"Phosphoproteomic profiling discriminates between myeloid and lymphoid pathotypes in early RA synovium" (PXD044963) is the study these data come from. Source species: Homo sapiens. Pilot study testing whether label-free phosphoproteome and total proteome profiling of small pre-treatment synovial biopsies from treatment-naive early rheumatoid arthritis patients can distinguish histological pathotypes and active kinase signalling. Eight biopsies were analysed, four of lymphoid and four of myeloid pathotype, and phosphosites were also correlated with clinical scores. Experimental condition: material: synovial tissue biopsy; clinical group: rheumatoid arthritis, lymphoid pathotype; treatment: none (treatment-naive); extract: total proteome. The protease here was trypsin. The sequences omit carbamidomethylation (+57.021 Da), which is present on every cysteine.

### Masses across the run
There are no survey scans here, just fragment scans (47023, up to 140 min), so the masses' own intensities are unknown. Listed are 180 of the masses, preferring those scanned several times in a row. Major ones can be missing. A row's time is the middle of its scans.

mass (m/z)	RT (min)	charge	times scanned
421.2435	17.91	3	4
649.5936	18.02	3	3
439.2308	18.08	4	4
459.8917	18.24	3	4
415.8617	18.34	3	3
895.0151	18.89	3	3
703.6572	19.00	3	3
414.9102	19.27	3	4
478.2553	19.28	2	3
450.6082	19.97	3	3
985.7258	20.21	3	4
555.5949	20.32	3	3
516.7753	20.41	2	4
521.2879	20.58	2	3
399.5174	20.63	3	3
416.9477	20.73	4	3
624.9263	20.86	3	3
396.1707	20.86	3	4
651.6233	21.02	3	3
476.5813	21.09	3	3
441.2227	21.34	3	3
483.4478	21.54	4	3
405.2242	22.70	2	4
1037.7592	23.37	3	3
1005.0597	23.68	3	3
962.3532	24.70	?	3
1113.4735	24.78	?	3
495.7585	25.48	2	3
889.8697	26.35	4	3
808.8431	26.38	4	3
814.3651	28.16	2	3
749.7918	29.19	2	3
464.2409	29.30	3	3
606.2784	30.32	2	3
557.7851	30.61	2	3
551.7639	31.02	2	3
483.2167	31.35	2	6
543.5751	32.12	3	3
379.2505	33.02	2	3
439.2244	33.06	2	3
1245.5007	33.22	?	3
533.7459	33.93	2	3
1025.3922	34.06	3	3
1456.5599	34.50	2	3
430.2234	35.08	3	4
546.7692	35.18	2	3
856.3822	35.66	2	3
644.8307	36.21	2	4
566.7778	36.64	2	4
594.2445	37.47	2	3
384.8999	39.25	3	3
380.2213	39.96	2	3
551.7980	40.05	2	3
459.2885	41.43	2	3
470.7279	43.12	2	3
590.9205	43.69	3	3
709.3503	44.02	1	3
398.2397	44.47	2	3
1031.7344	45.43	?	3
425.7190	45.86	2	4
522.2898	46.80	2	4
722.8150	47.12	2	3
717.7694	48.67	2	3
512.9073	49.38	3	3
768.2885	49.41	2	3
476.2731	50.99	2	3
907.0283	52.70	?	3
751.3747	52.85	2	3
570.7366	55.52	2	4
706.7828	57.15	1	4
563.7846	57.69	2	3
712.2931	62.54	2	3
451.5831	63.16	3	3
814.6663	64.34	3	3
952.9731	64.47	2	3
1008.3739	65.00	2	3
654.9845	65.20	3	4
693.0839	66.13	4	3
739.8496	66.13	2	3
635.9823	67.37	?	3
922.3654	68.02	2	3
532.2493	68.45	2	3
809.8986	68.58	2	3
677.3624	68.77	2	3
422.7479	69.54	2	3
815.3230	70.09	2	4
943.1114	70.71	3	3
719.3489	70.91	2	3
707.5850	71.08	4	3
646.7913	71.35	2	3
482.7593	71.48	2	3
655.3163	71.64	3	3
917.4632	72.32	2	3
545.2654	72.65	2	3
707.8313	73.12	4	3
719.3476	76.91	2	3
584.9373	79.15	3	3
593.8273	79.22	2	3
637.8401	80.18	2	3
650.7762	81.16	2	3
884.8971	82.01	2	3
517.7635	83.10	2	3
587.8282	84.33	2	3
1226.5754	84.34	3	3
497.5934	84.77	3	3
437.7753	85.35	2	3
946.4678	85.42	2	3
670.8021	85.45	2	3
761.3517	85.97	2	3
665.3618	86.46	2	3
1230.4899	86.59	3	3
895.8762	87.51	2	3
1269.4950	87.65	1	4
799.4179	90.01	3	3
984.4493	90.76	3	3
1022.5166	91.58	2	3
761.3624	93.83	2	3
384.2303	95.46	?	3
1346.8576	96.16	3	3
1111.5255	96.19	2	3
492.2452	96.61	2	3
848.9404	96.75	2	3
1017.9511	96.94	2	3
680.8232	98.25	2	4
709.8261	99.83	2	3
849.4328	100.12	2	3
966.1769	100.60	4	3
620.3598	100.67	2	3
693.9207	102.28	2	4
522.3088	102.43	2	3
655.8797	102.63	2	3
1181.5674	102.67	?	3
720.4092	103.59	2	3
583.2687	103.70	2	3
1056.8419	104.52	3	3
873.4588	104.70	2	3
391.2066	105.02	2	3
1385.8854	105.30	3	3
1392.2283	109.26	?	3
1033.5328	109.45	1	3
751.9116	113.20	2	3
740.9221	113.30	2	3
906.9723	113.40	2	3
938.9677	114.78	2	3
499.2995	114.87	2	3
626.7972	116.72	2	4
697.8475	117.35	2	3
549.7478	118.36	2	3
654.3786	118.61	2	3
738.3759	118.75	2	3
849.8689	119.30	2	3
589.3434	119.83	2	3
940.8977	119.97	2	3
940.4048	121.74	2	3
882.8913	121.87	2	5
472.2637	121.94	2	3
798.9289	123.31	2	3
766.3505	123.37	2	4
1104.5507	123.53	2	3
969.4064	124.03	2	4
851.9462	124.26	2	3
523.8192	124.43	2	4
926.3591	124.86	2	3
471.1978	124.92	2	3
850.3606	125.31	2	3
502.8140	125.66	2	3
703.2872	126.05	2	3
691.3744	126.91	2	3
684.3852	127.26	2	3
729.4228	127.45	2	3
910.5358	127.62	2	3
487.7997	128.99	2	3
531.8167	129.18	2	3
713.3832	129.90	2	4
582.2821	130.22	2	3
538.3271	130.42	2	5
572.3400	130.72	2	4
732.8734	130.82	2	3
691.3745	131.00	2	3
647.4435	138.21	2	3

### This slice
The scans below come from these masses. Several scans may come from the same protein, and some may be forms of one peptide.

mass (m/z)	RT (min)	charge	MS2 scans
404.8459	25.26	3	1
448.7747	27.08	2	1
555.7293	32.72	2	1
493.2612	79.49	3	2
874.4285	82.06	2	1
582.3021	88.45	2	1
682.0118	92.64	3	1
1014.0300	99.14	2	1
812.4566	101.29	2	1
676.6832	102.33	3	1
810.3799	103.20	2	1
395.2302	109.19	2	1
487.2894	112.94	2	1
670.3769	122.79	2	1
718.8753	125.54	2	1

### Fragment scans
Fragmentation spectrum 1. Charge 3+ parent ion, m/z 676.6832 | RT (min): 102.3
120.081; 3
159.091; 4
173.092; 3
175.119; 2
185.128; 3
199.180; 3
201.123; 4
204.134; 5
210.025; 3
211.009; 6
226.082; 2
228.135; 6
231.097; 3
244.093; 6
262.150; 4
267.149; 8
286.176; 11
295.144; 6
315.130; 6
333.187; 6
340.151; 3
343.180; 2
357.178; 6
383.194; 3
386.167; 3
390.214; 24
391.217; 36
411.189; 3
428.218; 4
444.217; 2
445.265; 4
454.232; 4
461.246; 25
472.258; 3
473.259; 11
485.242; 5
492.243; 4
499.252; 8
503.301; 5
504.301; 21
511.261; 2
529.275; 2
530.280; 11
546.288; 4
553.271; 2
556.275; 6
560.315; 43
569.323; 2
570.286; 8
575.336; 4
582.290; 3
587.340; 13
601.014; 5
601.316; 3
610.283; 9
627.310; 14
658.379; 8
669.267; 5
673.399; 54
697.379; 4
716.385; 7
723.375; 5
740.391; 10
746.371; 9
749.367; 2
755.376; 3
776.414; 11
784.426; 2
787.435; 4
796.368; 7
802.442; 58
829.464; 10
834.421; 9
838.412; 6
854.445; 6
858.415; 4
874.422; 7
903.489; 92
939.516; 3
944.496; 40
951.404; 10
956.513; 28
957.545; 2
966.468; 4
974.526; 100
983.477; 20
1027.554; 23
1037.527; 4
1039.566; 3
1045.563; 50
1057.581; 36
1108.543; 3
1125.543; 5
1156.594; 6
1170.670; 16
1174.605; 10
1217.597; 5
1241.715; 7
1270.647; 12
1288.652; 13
Interpreted peaks: 173.092 (int(AT)) | 175.119 (y1) | 226.082 (int(NE-H2O)) | 228.135 (b2) | 231.097 (int(TE)) | 244.093 (int(NE)) | 262.150 (y2) | 315.130 (int(NEA)) | 333.187 (y3) | 340.151 (b3-NH3) | 357.178 (b3) | 386.167 (int(NEAA)) | 411.189 (b4-NH3) | 428.218 (b4) | 444.217 (y4-NH3) | 461.246 (y4) | 499.252 (b5) | 560.315 (y5) | 570.286 (b6) | 610.283 (b7-NH3) | 627.310 (b7) | 673.399 (y6) | 723.375 (b8-NH3) | 740.391 (b8) | 784.426 (y7-H2O) | 802.442 (y7) | 854.445 (b9) | 903.489 (y8) | 956.513 (y9-H2O) | 974.526 (y9) | 983.477 (b10) | 1027.554 (y10-H2O) | 1045.563 (y10) | 1125.543 (b12) | 1156.594 (y11-H2O) | 1174.605 (y11) | 1270.647 (y12-H2O) | 1288.652 (y12)
Plausible peptides:
- LNEAAAGLNQ[+0.9840]AATELVQASR (prob. 0.98)
Protein: Talin-1 (TLN1, Q9Y490)

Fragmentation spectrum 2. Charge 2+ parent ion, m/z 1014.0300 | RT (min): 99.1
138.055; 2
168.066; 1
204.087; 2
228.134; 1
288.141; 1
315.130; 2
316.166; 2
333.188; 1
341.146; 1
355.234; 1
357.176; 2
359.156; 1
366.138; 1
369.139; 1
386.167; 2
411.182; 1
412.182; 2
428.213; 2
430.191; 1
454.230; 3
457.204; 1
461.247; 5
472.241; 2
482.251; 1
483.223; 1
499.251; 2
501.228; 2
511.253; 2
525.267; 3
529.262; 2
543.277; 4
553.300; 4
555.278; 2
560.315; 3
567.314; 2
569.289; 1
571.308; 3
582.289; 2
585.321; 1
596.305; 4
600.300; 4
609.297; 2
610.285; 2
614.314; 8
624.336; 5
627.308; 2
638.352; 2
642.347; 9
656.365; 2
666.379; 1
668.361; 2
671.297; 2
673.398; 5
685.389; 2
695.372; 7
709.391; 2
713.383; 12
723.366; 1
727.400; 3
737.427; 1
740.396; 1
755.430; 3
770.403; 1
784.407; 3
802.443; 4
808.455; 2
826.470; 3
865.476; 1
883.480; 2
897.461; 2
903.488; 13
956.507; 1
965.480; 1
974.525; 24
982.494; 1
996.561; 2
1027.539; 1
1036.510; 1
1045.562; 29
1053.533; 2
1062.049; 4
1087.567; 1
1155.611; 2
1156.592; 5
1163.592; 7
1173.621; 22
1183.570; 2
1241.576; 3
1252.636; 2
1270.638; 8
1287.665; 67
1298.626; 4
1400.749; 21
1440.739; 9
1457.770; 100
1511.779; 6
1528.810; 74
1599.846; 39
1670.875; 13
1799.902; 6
Relative to scan 1, the neutral mass is about 0.98 Da lighter. The peaks in common include scan 1's y3, y4, y5, y6, y7, y8, y9 and y10. Shifted by that mass: that scan's b10 to 982.494, y11 to 1173.621, y12 to 1287.665.
Interpreted peaks: 228.134 (b2) | 315.130 (int(NEA)) | 333.188 (y3) | 357.176 (b3) | 386.167 (int(NEAA)) | 428.213 (b4) | 461.247 (y4) | 499.251 (b5) | 560.315 (y5) | 609.297 (b7-H2O) | 610.285 (b7-NH3) | 627.308 (b7) | 673.398 (y6) | 723.366 (b8-NH3) | 740.396 (b8) | 802.443 (y7) | 903.488 (y8) | 956.507 (y9-H2O) | 974.525 (y9) | 982.494 (b10) | 1036.510 (b11-NH3) | 1045.562 (y10) | 1053.533 (b11) | 1155.611 (y11-H2O) | 1156.592 (y11-NH3) | 1173.621 (y11) | 1270.638 (y12-NH3) | 1287.665 (y12) | 1400.749 (y13) | 1440.739 (y14-NH3) | 1457.770 (y14) | 1511.779 (y15-NH3) | 1528.810 (y15) | 1599.846 (y16) | 1670.875 (y17)
Plausible peptides:
- LNEAAAGLNQAATELVQASR (prob. 0.99)
Protein: Talin-1 (TLN1, Q9Y490)

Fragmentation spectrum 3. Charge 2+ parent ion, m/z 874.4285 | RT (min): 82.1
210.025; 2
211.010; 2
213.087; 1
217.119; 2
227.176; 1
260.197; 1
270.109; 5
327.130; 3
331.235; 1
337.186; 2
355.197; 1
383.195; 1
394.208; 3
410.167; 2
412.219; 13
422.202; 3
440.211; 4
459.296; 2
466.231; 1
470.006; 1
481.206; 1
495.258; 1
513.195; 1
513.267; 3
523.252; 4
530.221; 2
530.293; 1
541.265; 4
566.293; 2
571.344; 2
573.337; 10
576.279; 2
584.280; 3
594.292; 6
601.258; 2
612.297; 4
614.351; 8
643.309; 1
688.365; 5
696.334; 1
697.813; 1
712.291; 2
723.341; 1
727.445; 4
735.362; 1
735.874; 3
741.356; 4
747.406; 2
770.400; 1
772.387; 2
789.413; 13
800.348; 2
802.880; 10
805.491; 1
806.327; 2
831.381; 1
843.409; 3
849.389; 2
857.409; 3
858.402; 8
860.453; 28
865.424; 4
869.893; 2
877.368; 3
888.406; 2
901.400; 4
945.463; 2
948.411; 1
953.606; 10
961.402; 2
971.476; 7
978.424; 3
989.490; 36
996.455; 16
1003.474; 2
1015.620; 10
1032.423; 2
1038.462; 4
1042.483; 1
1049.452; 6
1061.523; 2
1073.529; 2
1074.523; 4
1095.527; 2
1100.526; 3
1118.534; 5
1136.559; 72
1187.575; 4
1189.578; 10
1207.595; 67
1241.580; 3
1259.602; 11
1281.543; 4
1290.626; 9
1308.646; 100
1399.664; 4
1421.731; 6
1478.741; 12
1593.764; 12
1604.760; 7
Interpreted peaks: 213.087 (int(PD)) | 260.197 (y2) | 270.109 (b3) | 327.130 (b4) | 331.235 (y3) | 383.195 (int(PDGL)) | 412.219 (a5) | 422.202 (b5-H2O) | 440.211 (b5) | 459.296 (y4) | 495.258 (y9^2) | 513.267 (a6) | 523.252 (b6-H2O) | 541.265 (b6) | 573.337 (y5) | 594.292 (b7-H2O) | 612.297 (b7) | 688.365 (y6) | 741.356 (b8-H2O) | 772.387 (y7-NH3) | 789.413 (y7) | 843.409 (y8-NH3) | 860.453 (y8) | 865.424 (precursor-H2O^2) | 888.406 (b9) | 971.476 (y9-H2O) | 989.490 (y9) | 1042.483 (b11-H2O) | 1118.534 (y10-H2O) | 1136.559 (y10) | 1189.578 (y11-H2O) | 1207.595 (y11) | 1290.626 (y12-H2O) | 1308.646 (y12) | 1421.731 (y13) | 1478.741 (y14) | 1593.764 (y15)
Plausible peptides:
- GPDGLTAFEATDNQAIK (prob. 0.99)
Protein: Myotrophin (MTPN, P58546)

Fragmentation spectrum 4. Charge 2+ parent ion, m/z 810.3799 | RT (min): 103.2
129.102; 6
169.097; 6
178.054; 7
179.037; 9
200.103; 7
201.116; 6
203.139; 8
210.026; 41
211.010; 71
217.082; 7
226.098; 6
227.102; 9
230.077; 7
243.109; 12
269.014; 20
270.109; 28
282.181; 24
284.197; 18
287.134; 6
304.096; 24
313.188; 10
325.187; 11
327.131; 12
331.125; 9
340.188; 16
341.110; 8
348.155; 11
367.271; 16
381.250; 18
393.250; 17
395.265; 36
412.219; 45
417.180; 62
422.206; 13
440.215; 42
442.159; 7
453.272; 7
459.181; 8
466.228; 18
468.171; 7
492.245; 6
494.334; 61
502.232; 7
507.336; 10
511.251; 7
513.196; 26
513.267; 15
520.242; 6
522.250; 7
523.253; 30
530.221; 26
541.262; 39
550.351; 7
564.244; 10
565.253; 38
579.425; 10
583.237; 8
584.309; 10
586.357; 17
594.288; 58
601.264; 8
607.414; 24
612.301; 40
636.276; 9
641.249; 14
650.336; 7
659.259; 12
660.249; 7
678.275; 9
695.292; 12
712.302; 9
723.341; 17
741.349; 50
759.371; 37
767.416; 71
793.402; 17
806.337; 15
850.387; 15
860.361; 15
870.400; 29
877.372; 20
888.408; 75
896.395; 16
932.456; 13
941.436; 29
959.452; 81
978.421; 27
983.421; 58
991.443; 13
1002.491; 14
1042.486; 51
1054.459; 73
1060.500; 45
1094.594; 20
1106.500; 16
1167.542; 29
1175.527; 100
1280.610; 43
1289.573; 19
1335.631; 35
Against scan 3, the neutral mass is about 128.10 Da lighter. The peaks in common include that scan's b3, b4, b5, b6, b7 and b9. Shifted by that mass: scan 3's y3 to 203.139 (y2 here).
Interpreted peaks: 203.139 (y2) | 270.109 (b3) | 313.188 (y3-H2O) | 327.131 (b4) | 331.125 (int(TDN)) | 348.155 (int(AFE)) | 412.219 (a5) | 422.206 (b5-H2O) | 440.215 (b5) | 513.267 (a6) | 523.253 (b6-H2O) | 541.262 (b6) | 584.309 (a7) | 594.288 (b7-H2O) | 612.301 (b7) | 741.349 (b8-H2O) | 759.371 (b8) | 870.400 (b9-H2O) | 888.408 (b9) | 941.436 (b10-H2O) | 959.452 (b10) | 991.443 (y9-NH3) | 1042.486 (b11-H2O) | 1060.500 (b11) | 1175.527 (b12) | 1289.573 (b13)
Plausible peptides:
- GPDGLTAFEATDNQAI (prob. 0.99)
Protein: Myotrophin (MTPN, P58546)

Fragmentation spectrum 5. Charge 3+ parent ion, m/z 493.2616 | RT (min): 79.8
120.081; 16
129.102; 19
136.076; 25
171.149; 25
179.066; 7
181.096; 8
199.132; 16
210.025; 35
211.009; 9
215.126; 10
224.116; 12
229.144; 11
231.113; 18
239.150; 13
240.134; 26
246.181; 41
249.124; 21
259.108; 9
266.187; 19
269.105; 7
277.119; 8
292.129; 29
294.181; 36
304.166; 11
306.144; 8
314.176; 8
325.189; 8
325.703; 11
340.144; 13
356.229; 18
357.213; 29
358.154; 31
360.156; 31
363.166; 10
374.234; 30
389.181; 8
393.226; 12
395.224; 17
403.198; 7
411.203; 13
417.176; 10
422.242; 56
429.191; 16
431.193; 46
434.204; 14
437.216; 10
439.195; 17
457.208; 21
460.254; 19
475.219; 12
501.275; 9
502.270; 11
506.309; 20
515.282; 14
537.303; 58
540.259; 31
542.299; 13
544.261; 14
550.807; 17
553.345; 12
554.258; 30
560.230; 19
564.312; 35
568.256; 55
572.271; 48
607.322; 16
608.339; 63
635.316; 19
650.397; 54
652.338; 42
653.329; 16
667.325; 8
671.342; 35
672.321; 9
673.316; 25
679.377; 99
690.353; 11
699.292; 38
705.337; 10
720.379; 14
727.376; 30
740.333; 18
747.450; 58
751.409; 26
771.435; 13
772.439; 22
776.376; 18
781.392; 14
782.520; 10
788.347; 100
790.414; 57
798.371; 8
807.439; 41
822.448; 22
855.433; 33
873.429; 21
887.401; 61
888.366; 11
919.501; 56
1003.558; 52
Interpreted peaks: 120.081 (immonium F) | 136.076 (immonium Y) | 246.181 (y2) | 249.124 (a2) | 259.108 (b2-H2O) | 277.119 (b2) | 294.181 (int(PPV)) | 306.144 (int(AAY)) | 325.189 (int(PVQ)) | 356.229 (y3-H2O) | 357.213 (y3-NH3) | 360.156 (b3-H2O) | 363.166 (int(AYQ)) | 422.242 (int(PPVQ)) | 434.204 (int(QAAY)) | 457.208 (b4-H2O) | 475.219 (b4) | 537.303 (y4) | 542.299 (y10-NH3^2) | 550.807 (y10^2) | 554.258 (b5-H2O) | 564.312 (int(PPVQAA)) | 572.271 (b5) | 608.339 (y5) | 653.329 (b6-H2O) | 671.342 (b6) | 679.377 (y6) | 781.392 (b7-H2O) | 790.414 (y7-NH3) | 807.439 (y7) | 1003.558 (y9)
Plausible peptides:
- EFTPPVQAAYQKV (prob. 0.99)
Protein: Hemoglobin subunit beta (HBB, P68871) (or a close relative)

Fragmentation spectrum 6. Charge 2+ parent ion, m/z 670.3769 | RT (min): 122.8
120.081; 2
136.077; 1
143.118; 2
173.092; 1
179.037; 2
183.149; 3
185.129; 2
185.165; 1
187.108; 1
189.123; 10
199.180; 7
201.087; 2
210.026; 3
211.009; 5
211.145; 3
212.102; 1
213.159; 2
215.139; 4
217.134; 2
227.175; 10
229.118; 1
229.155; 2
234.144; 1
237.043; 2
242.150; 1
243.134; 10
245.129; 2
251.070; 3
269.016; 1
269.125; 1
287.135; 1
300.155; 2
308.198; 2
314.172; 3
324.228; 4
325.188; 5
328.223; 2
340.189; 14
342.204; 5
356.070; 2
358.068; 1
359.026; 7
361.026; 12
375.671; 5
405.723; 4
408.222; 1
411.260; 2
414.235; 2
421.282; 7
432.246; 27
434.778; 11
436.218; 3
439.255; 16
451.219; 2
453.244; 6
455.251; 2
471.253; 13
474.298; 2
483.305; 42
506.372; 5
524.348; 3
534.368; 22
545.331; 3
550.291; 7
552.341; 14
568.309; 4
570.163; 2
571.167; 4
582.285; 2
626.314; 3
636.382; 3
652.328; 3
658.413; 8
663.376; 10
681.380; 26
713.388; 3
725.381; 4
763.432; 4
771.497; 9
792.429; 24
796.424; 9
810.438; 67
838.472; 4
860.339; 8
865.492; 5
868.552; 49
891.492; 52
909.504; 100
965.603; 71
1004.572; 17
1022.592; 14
Interpreted peaks: 173.092 (int(EA-CO)) | 183.149 (int(PL-CO)) | 185.129 (b2) | 185.165 (int(VL-CO)) | 189.123 (y2) | 201.087 (int(EA)) | 211.145 (int(PL)) | 213.159 (int(VL)) | 215.139 (int(LE-CO)) | 229.118 (int(EV)) | 242.150 (b3) | 243.134 (int(LE)) | 269.125 (int(GTQ-H2O)) | 287.135 (int(GTQ)) | 300.155 (y3-H2O) | 314.172 (int(LEA)) | 325.188 (b4-H2O) | 340.189 (int(PLE)) | 342.204 (int(LEV)) | 439.255 (int(PLEV)) | 453.244 (b5-H2O) | 471.253 (b5) | 552.341 (int(PLEVL)) | 568.309 (b6) | 663.376 (b7-H2O) | 681.380 (int(PLEVLE)) | 792.429 (b8-H2O) | 810.438 (b8) | 891.492 (b9-H2O) | 909.504 (b9) | 1004.572 (b10-H2O) | 1022.592 (b10)
Plausible peptides:
- LAGTQPLEVLEAV (prob. 0.99)
Protein: Ubiquitin-like modifier-activating enzyme 1 (UBA1, P22314)

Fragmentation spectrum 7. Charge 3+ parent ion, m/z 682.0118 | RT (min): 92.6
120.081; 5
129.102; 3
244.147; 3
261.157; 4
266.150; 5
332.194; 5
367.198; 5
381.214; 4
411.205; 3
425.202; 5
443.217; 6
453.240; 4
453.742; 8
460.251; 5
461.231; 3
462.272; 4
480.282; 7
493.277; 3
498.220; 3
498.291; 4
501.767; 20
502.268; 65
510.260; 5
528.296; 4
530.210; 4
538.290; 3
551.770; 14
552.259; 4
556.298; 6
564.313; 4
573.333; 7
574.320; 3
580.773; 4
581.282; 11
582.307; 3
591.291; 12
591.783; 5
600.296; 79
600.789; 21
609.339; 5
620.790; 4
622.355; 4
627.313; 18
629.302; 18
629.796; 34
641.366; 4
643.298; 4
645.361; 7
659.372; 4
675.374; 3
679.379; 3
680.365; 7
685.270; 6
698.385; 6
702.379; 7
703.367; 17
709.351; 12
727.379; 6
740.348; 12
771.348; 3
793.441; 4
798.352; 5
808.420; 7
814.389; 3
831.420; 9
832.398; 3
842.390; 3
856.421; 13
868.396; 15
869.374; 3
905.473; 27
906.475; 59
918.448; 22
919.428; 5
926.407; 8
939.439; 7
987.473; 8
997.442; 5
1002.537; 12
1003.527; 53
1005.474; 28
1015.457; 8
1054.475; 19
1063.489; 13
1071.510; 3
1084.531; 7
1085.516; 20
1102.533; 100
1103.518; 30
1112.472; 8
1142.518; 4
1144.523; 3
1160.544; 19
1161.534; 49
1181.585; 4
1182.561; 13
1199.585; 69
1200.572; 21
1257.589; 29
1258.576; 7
Interpreted peaks: 120.081 (immonium F) | 129.102 (y1-H2O) | 261.157 (y2) | 332.194 (y3) | 443.217 (y4-NH3) | 460.251 (y4) | 498.220 (int(PPSSE)) | 530.210 (int(PSSEE)) | 551.770 (y10^2) | 556.298 (y5-NH3) | 573.333 (y5) | 591.291 (y11-H2O^2) | 591.783 (y11-NH3^2) | 600.296 (y11^2) | 659.372 (int(PTVTLF)) | 680.365 (b7-H2O) | 702.379 (y6) | 814.389 (y7-NH3) | 831.420 (y7) | 918.448 (y8) | 987.473 (y9-H2O) | 1005.474 (y9) | 1084.531 (y10-H2O) | 1085.516 (y10-NH3) | 1102.533 (y10) | 1181.585 (y11-H2O) | 1182.561 (y11-NH3) | 1199.585 (y11)
Plausible peptides:
- AN[+0.9840]PTVTLFPPSSEELQANK (prob. 0.90)
Protein: Immunoglobulin lambda-1 light chain (P0DOX8) (or a close relative)

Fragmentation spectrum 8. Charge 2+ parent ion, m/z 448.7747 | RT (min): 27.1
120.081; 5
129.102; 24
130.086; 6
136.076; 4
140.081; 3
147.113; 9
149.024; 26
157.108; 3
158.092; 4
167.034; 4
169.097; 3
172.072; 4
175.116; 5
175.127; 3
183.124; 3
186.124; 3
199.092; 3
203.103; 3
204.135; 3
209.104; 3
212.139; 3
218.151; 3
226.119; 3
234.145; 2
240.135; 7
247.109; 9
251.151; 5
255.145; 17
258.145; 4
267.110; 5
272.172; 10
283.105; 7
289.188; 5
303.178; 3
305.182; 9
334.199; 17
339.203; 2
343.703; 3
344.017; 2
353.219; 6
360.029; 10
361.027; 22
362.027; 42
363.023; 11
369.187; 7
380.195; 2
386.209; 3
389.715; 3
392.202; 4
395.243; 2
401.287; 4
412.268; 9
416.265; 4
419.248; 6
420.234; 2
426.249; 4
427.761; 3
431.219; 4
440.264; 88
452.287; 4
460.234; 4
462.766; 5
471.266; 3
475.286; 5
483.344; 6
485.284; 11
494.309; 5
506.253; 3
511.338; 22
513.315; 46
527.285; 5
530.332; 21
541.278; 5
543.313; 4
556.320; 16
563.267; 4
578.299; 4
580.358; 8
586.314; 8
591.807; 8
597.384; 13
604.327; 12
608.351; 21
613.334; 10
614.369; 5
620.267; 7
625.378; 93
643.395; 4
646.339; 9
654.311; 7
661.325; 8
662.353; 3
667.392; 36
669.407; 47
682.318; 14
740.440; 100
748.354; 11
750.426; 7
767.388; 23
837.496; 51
Interpreted peaks: 157.108 (y1-H2O) | 158.092 (y1-NH3) | 175.116 (y1) | 255.145 (y2-NH3) | 272.172 (y2) | 369.187 (y3-NH3) | 386.209 (y3) | 395.243 (b4-NH3) | 412.268 (b4) | 440.264 (precursor-NH3^2) | 483.344 (a5) | 485.284 (y4) | 494.309 (b5-NH3) | 511.338 (b5) | 556.320 (y5) | 597.384 (a6) | 608.351 (b6-NH3) | 625.378 (b6) | 669.407 (y6) | 740.440 (y7)
Plausible peptides:
- RALAVNPR (prob. 0.99)
Protein: Talin-1 (TLN1, Q9Y490)

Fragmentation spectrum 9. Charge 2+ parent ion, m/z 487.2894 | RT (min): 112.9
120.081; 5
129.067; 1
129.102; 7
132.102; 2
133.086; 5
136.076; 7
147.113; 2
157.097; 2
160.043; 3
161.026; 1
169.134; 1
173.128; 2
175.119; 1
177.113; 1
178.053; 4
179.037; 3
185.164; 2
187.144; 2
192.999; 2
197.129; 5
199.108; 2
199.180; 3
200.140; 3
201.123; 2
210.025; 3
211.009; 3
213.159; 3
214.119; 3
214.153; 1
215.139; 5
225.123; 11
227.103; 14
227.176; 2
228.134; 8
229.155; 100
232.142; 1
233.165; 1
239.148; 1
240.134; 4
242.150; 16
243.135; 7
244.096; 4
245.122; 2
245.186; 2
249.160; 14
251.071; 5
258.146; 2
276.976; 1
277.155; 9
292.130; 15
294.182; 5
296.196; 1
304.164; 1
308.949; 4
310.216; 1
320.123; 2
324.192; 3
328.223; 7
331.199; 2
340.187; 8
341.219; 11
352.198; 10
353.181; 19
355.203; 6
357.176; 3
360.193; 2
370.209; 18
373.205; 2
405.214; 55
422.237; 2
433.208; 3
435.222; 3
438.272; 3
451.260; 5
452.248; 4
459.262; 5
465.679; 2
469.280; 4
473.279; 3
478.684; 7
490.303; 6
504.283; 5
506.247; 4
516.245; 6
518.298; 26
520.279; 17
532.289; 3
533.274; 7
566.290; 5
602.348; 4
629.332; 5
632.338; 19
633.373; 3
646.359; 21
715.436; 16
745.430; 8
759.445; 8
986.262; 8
Interpreted peaks: 129.067 (b2) | 132.102 (y1) | 136.076 (immonium Y) | 214.153 (a3) | 229.155 (y2) | 242.150 (b3) | 328.223 (y3) | 352.198 (b4-H2O) | 353.181 (b4-NH3) | 370.209 (b4) | 405.214 (int(LQY)) | 473.279 (int(YLVP)) | 504.283 (int(QYLV)) | 516.245 (b5-NH3) | 518.298 (int(LQYL)) | 533.274 (b5) | 629.332 (b6-NH3) | 646.359 (b6) | 745.430 (b7)
Plausible peptides:
- GALQYLVPI (prob. 0.99)
Protein: Importin subunit beta-1 (KPNB1, Q14974)

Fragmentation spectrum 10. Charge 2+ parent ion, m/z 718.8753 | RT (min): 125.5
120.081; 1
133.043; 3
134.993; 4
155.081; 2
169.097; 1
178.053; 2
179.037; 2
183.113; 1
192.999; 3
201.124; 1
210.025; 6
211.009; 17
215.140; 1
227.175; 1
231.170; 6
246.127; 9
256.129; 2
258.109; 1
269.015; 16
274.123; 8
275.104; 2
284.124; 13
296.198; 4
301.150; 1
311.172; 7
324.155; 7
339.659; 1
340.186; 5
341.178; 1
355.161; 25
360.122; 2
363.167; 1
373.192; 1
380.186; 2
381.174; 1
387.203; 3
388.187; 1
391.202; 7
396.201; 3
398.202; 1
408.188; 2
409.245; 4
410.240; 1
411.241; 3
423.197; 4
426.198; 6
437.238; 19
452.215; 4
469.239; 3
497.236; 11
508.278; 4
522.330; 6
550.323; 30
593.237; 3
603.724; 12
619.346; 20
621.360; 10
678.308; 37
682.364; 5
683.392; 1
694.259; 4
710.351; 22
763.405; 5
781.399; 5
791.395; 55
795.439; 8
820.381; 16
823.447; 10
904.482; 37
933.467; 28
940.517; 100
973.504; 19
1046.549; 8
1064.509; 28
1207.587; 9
Interpreted peaks: 133.043 (immonium C(cam)) | 231.170 (y2) | 258.109 (int(GEA)) | 284.124 (int(PGE)) | 324.155 (int(PPE)) | 340.186 (int(PEL)) | 355.161 (int(APGE)) | 373.192 (y3-H2O) | 387.203 (int(LLC)) | 391.202 (y3) | 398.202 (a5) | 408.188 (b5-H2O) | 426.198 (b5) | 437.238 (int(PPEL)) | 452.215 (int(PGEAP)) | 469.239 (a6) | 497.236 (b6) | 550.323 (int(PPELL)) | 710.351 (int(PPELLC)) | 820.381 (b9) | 933.467 (b10) | 940.517 (y8) | 1046.549 (b11)
Plausible peptides:
- AAPGEAPPELLCLV (prob. 0.90)
Protein: Tapasin (TAPBP, O15533)

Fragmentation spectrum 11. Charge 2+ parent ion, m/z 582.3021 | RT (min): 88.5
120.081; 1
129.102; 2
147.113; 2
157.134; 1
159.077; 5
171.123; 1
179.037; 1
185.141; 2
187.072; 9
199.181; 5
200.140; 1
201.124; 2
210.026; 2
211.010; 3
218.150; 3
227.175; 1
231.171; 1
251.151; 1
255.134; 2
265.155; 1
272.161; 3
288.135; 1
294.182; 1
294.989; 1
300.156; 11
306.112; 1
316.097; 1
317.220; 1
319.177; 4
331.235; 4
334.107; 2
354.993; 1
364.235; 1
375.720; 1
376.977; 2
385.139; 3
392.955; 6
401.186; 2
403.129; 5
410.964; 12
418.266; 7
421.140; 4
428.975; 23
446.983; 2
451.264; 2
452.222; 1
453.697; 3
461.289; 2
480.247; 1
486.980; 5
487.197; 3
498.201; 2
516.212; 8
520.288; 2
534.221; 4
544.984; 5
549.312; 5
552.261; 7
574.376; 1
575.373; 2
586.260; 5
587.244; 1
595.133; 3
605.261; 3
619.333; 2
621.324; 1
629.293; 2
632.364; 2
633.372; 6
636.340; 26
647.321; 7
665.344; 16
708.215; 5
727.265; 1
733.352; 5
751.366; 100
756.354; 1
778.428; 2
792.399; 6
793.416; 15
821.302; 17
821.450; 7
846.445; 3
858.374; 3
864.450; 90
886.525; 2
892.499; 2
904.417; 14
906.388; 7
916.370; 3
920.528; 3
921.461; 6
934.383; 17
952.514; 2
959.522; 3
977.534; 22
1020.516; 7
Interpreted peaks: 129.102 (y1-H2O) | 147.113 (y1) | 159.077 (a2) | 187.072 (b2) | 199.181 (int(LI-CO)) | 200.140 (y2-H2O) | 201.124 (y2-NH3) | 218.150 (y2) | 227.175 (int(LI)) | 272.161 (a3) | 300.156 (b3) | 306.112 (int(SMS)) | 316.097 (int(DSM-H2O)) | 331.235 (y3) | 334.107 (int(DSM)) | 418.266 (y4) | 421.140 (int(DSMS)) | 549.312 (y5) | 636.340 (y6) | 733.352 (y7-H2O) | 751.366 (y7) | 846.445 (y8-H2O) | 864.450 (y8) | 959.522 (y9-H2O) | 977.534 (y9)
Plausible peptides:
- DALIDSMSLAK (prob. 0.99)
Protein: X-ray repair cross-complementing protein 5 (XRCC5, P13010)

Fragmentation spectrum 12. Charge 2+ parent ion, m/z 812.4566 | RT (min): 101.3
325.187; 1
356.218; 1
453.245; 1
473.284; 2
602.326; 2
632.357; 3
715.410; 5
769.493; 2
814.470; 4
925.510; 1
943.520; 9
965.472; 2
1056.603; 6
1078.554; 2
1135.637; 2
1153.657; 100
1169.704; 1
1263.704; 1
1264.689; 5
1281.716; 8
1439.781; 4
Interpreted peaks: 325.187 (b4-H2O) | 453.245 (b5-H2O) | 473.284 (y4) | 602.326 (y5) | 632.357 (y11-H2O^2) | 715.410 (y6) | 814.470 (y7) | 925.510 (y8-H2O) | 943.520 (y8) | 1056.603 (y9) | 1135.637 (y10-H2O) | 1153.657 (y10) | 1263.704 (y11-H2O) | 1264.689 (y11-NH3) | 1281.716 (y11) | 1439.781 (y13)
Plausible peptides:
- LAGTQPLEVLEAVQR (prob. 0.99)
Protein: Ubiquitin-like modifier-activating enzyme 1 (UBA1, P22314)

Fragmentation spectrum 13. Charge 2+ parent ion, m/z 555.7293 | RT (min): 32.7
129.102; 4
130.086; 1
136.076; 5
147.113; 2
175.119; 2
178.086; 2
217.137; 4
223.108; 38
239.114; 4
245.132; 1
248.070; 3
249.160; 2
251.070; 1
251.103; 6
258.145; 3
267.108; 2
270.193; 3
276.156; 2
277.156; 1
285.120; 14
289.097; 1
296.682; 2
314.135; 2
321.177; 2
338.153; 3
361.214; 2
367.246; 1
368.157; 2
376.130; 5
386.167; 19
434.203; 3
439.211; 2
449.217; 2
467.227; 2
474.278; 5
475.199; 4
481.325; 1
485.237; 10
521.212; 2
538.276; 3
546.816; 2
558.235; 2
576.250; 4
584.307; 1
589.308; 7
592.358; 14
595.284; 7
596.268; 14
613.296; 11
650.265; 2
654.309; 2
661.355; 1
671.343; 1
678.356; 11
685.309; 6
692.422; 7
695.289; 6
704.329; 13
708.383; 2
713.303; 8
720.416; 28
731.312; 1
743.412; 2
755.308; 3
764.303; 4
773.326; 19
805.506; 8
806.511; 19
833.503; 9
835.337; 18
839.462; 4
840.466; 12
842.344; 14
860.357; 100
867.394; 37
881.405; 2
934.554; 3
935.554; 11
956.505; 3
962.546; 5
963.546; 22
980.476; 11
Interpreted peaks: 136.076 (immonium Y) | 223.108 (a2) | 239.114 (int(TH)) | 248.070 (int(SC)) | 251.103 (b2) | 267.108 (y2-H2O) | 285.120 (y2) | 289.097 (int(CQ)) | 368.157 (y3-H2O) | 376.130 (int(SCQ)) | 386.167 (y3) | 467.227 (y4-H2O) | 475.199 (int(SCQV)) | 485.237 (y4) | 595.284 (y5-H2O) | 596.268 (y5-NH3) | 613.296 (y5) | 755.308 (y6-H2O) | 773.326 (y6) | 842.344 (y7-H2O) | 860.357 (y7)
Plausible peptides:
- SYSCQVTHE (prob. 0.99)
Protein: Immunoglobulin lambda-1 light chain (P0DOX8) (or a close relative)

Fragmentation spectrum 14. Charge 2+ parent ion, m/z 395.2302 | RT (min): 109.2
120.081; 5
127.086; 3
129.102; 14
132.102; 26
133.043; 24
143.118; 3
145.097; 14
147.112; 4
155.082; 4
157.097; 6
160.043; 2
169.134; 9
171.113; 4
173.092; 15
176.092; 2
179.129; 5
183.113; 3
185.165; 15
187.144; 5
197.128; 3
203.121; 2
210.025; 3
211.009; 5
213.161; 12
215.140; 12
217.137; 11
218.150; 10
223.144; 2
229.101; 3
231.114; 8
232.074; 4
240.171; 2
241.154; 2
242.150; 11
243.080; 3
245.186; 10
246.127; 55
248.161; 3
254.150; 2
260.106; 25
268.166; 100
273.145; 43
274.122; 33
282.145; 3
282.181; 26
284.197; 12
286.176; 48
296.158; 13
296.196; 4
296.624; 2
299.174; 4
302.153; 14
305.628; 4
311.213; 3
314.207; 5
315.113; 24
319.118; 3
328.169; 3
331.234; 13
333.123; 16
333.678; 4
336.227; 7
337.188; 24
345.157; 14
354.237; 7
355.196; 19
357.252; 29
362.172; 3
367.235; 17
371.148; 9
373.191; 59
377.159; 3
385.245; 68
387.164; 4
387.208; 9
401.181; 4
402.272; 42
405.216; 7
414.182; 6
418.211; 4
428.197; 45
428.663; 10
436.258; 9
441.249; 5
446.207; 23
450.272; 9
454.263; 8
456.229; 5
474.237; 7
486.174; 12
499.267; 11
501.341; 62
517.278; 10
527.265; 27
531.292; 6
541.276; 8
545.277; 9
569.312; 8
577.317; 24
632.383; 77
Interpreted peaks: 132.102 (y1) | 133.043 (immonium C(cam)) | 145.097 (a2) | 155.082 (b2-H2O) | 173.092 (b2) | 245.186 (y2) | 268.166 (b3-H2O) | 286.176 (b3) | 296.196 (int(TLV-H2O)) | 314.207 (int(TLV)) | 357.252 (a4) | 367.235 (b4-H2O) | 373.191 (int(LVC)) | 385.245 (b4) | 387.208 (y3-H2O) | 405.216 (y3) | 474.237 (int(TLVC)) | 517.278 (a5) | 527.265 (b5-H2O) | 545.277 (b5)
Plausible peptides:
- ATLVCLI (prob. 0.90)
Protein: Immunoglobulin lambda-1 light chain (P0DOX8) (or a close relative)

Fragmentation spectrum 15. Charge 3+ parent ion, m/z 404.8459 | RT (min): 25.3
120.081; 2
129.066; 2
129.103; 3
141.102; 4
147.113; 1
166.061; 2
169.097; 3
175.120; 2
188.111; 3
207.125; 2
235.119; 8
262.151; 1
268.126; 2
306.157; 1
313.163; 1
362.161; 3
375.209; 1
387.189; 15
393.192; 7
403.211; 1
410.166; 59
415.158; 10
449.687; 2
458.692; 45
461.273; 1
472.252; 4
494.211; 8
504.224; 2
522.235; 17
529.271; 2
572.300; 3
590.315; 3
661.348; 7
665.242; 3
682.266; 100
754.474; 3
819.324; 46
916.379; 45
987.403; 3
Interpreted peaks: 129.066 (b2) | 141.102 (int(AP-CO)) | 169.097 (int(AP)) | 175.120 (y1) | 207.125 (int(PH-CO)) | 235.119 (int(PH)) | 262.151 (y2) | 306.157 (int(APH)) | 362.161 (y9^3) | 393.192 (y3) | 403.211 (int(PAPH)) | 410.166 (y6^2) | 449.687 (y7-H2O^2) | 458.692 (y7^2) | 494.211 (y8^2) | 504.224 (y4-H2O) | 522.235 (y4) | 665.242 (y5-NH3) | 682.266 (y5) | 819.324 (y6) | 916.379 (y7)
Plausible peptides:
- GAPAPHCEMSR (prob. 0.99)
Protein: Tapasin (TAPBP, O15533)

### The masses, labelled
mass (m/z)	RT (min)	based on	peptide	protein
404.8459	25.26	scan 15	GAPAPHCEMSR	TAPBP
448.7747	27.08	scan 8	RALAVNPR	TLN1
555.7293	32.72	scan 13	SYSCQVTHE	Immunoglobulin lambda-1 light chain (P0DOX8) (or a close relative)
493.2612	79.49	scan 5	EFTPPVQAAYQKV	HBB (or a close relative)
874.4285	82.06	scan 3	GPDGLTAFEATDNQAIK	MTPN
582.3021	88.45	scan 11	DALIDSMSLAK	XRCC5
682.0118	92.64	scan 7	AN[+0.9840]PTVTLFPPSSEELQANK	Immunoglobulin lambda-1 light chain (P0DOX8) (or a close relative)
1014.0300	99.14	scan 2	LNEAAAGLNQAATELVQASR	TLN1
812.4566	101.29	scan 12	LAGTQPLEVLEAVQR	UBA1
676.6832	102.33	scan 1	LNEAAAGLNQ[+0.9840]AATELVQASR	TLN1
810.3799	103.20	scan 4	GPDGLTAFEATDNQAI	MTPN
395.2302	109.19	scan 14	ATLVCLI	Immunoglobulin lambda-1 light chain (P0DOX8) (or a close relative)
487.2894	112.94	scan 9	GALQYLVPI	KPNB1
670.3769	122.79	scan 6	LAGTQPLEVLEAV	UBA1
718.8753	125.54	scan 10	AAPGEAPPELLCLV	TAPBP

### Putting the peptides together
- Scans 1, 2 and 8: 2 peptides of Talin-1 (TLN1, Q9Y490). These scans cover residues 1242-1261 and 1618-1625 of its 2541 residues.
- Scans 3 and 4: 2 peptides of Myotrophin (MTPN, P58546). These scans cover residues 98-114 of its 118 residues.
- Scans 6 and 12: 2 peptides of Ubiquitin-like modifier-activating enzyme 1 (UBA1, P22314). These scans cover residues 679-693 of its 1058 residues.
- Scans 7, 13 and 14: 3 peptides of Immunoglobulin lambda-1 light chain (P0DOX8). These scans cover residues 115-140 and 194-202 of its 216 residues. Each could also come from a close relative.
- Scans 10 and 15: 2 peptides of Tapasin (TAPBP, O15533). These scans cover residues 85-95 and 304-317 of its 448 residues.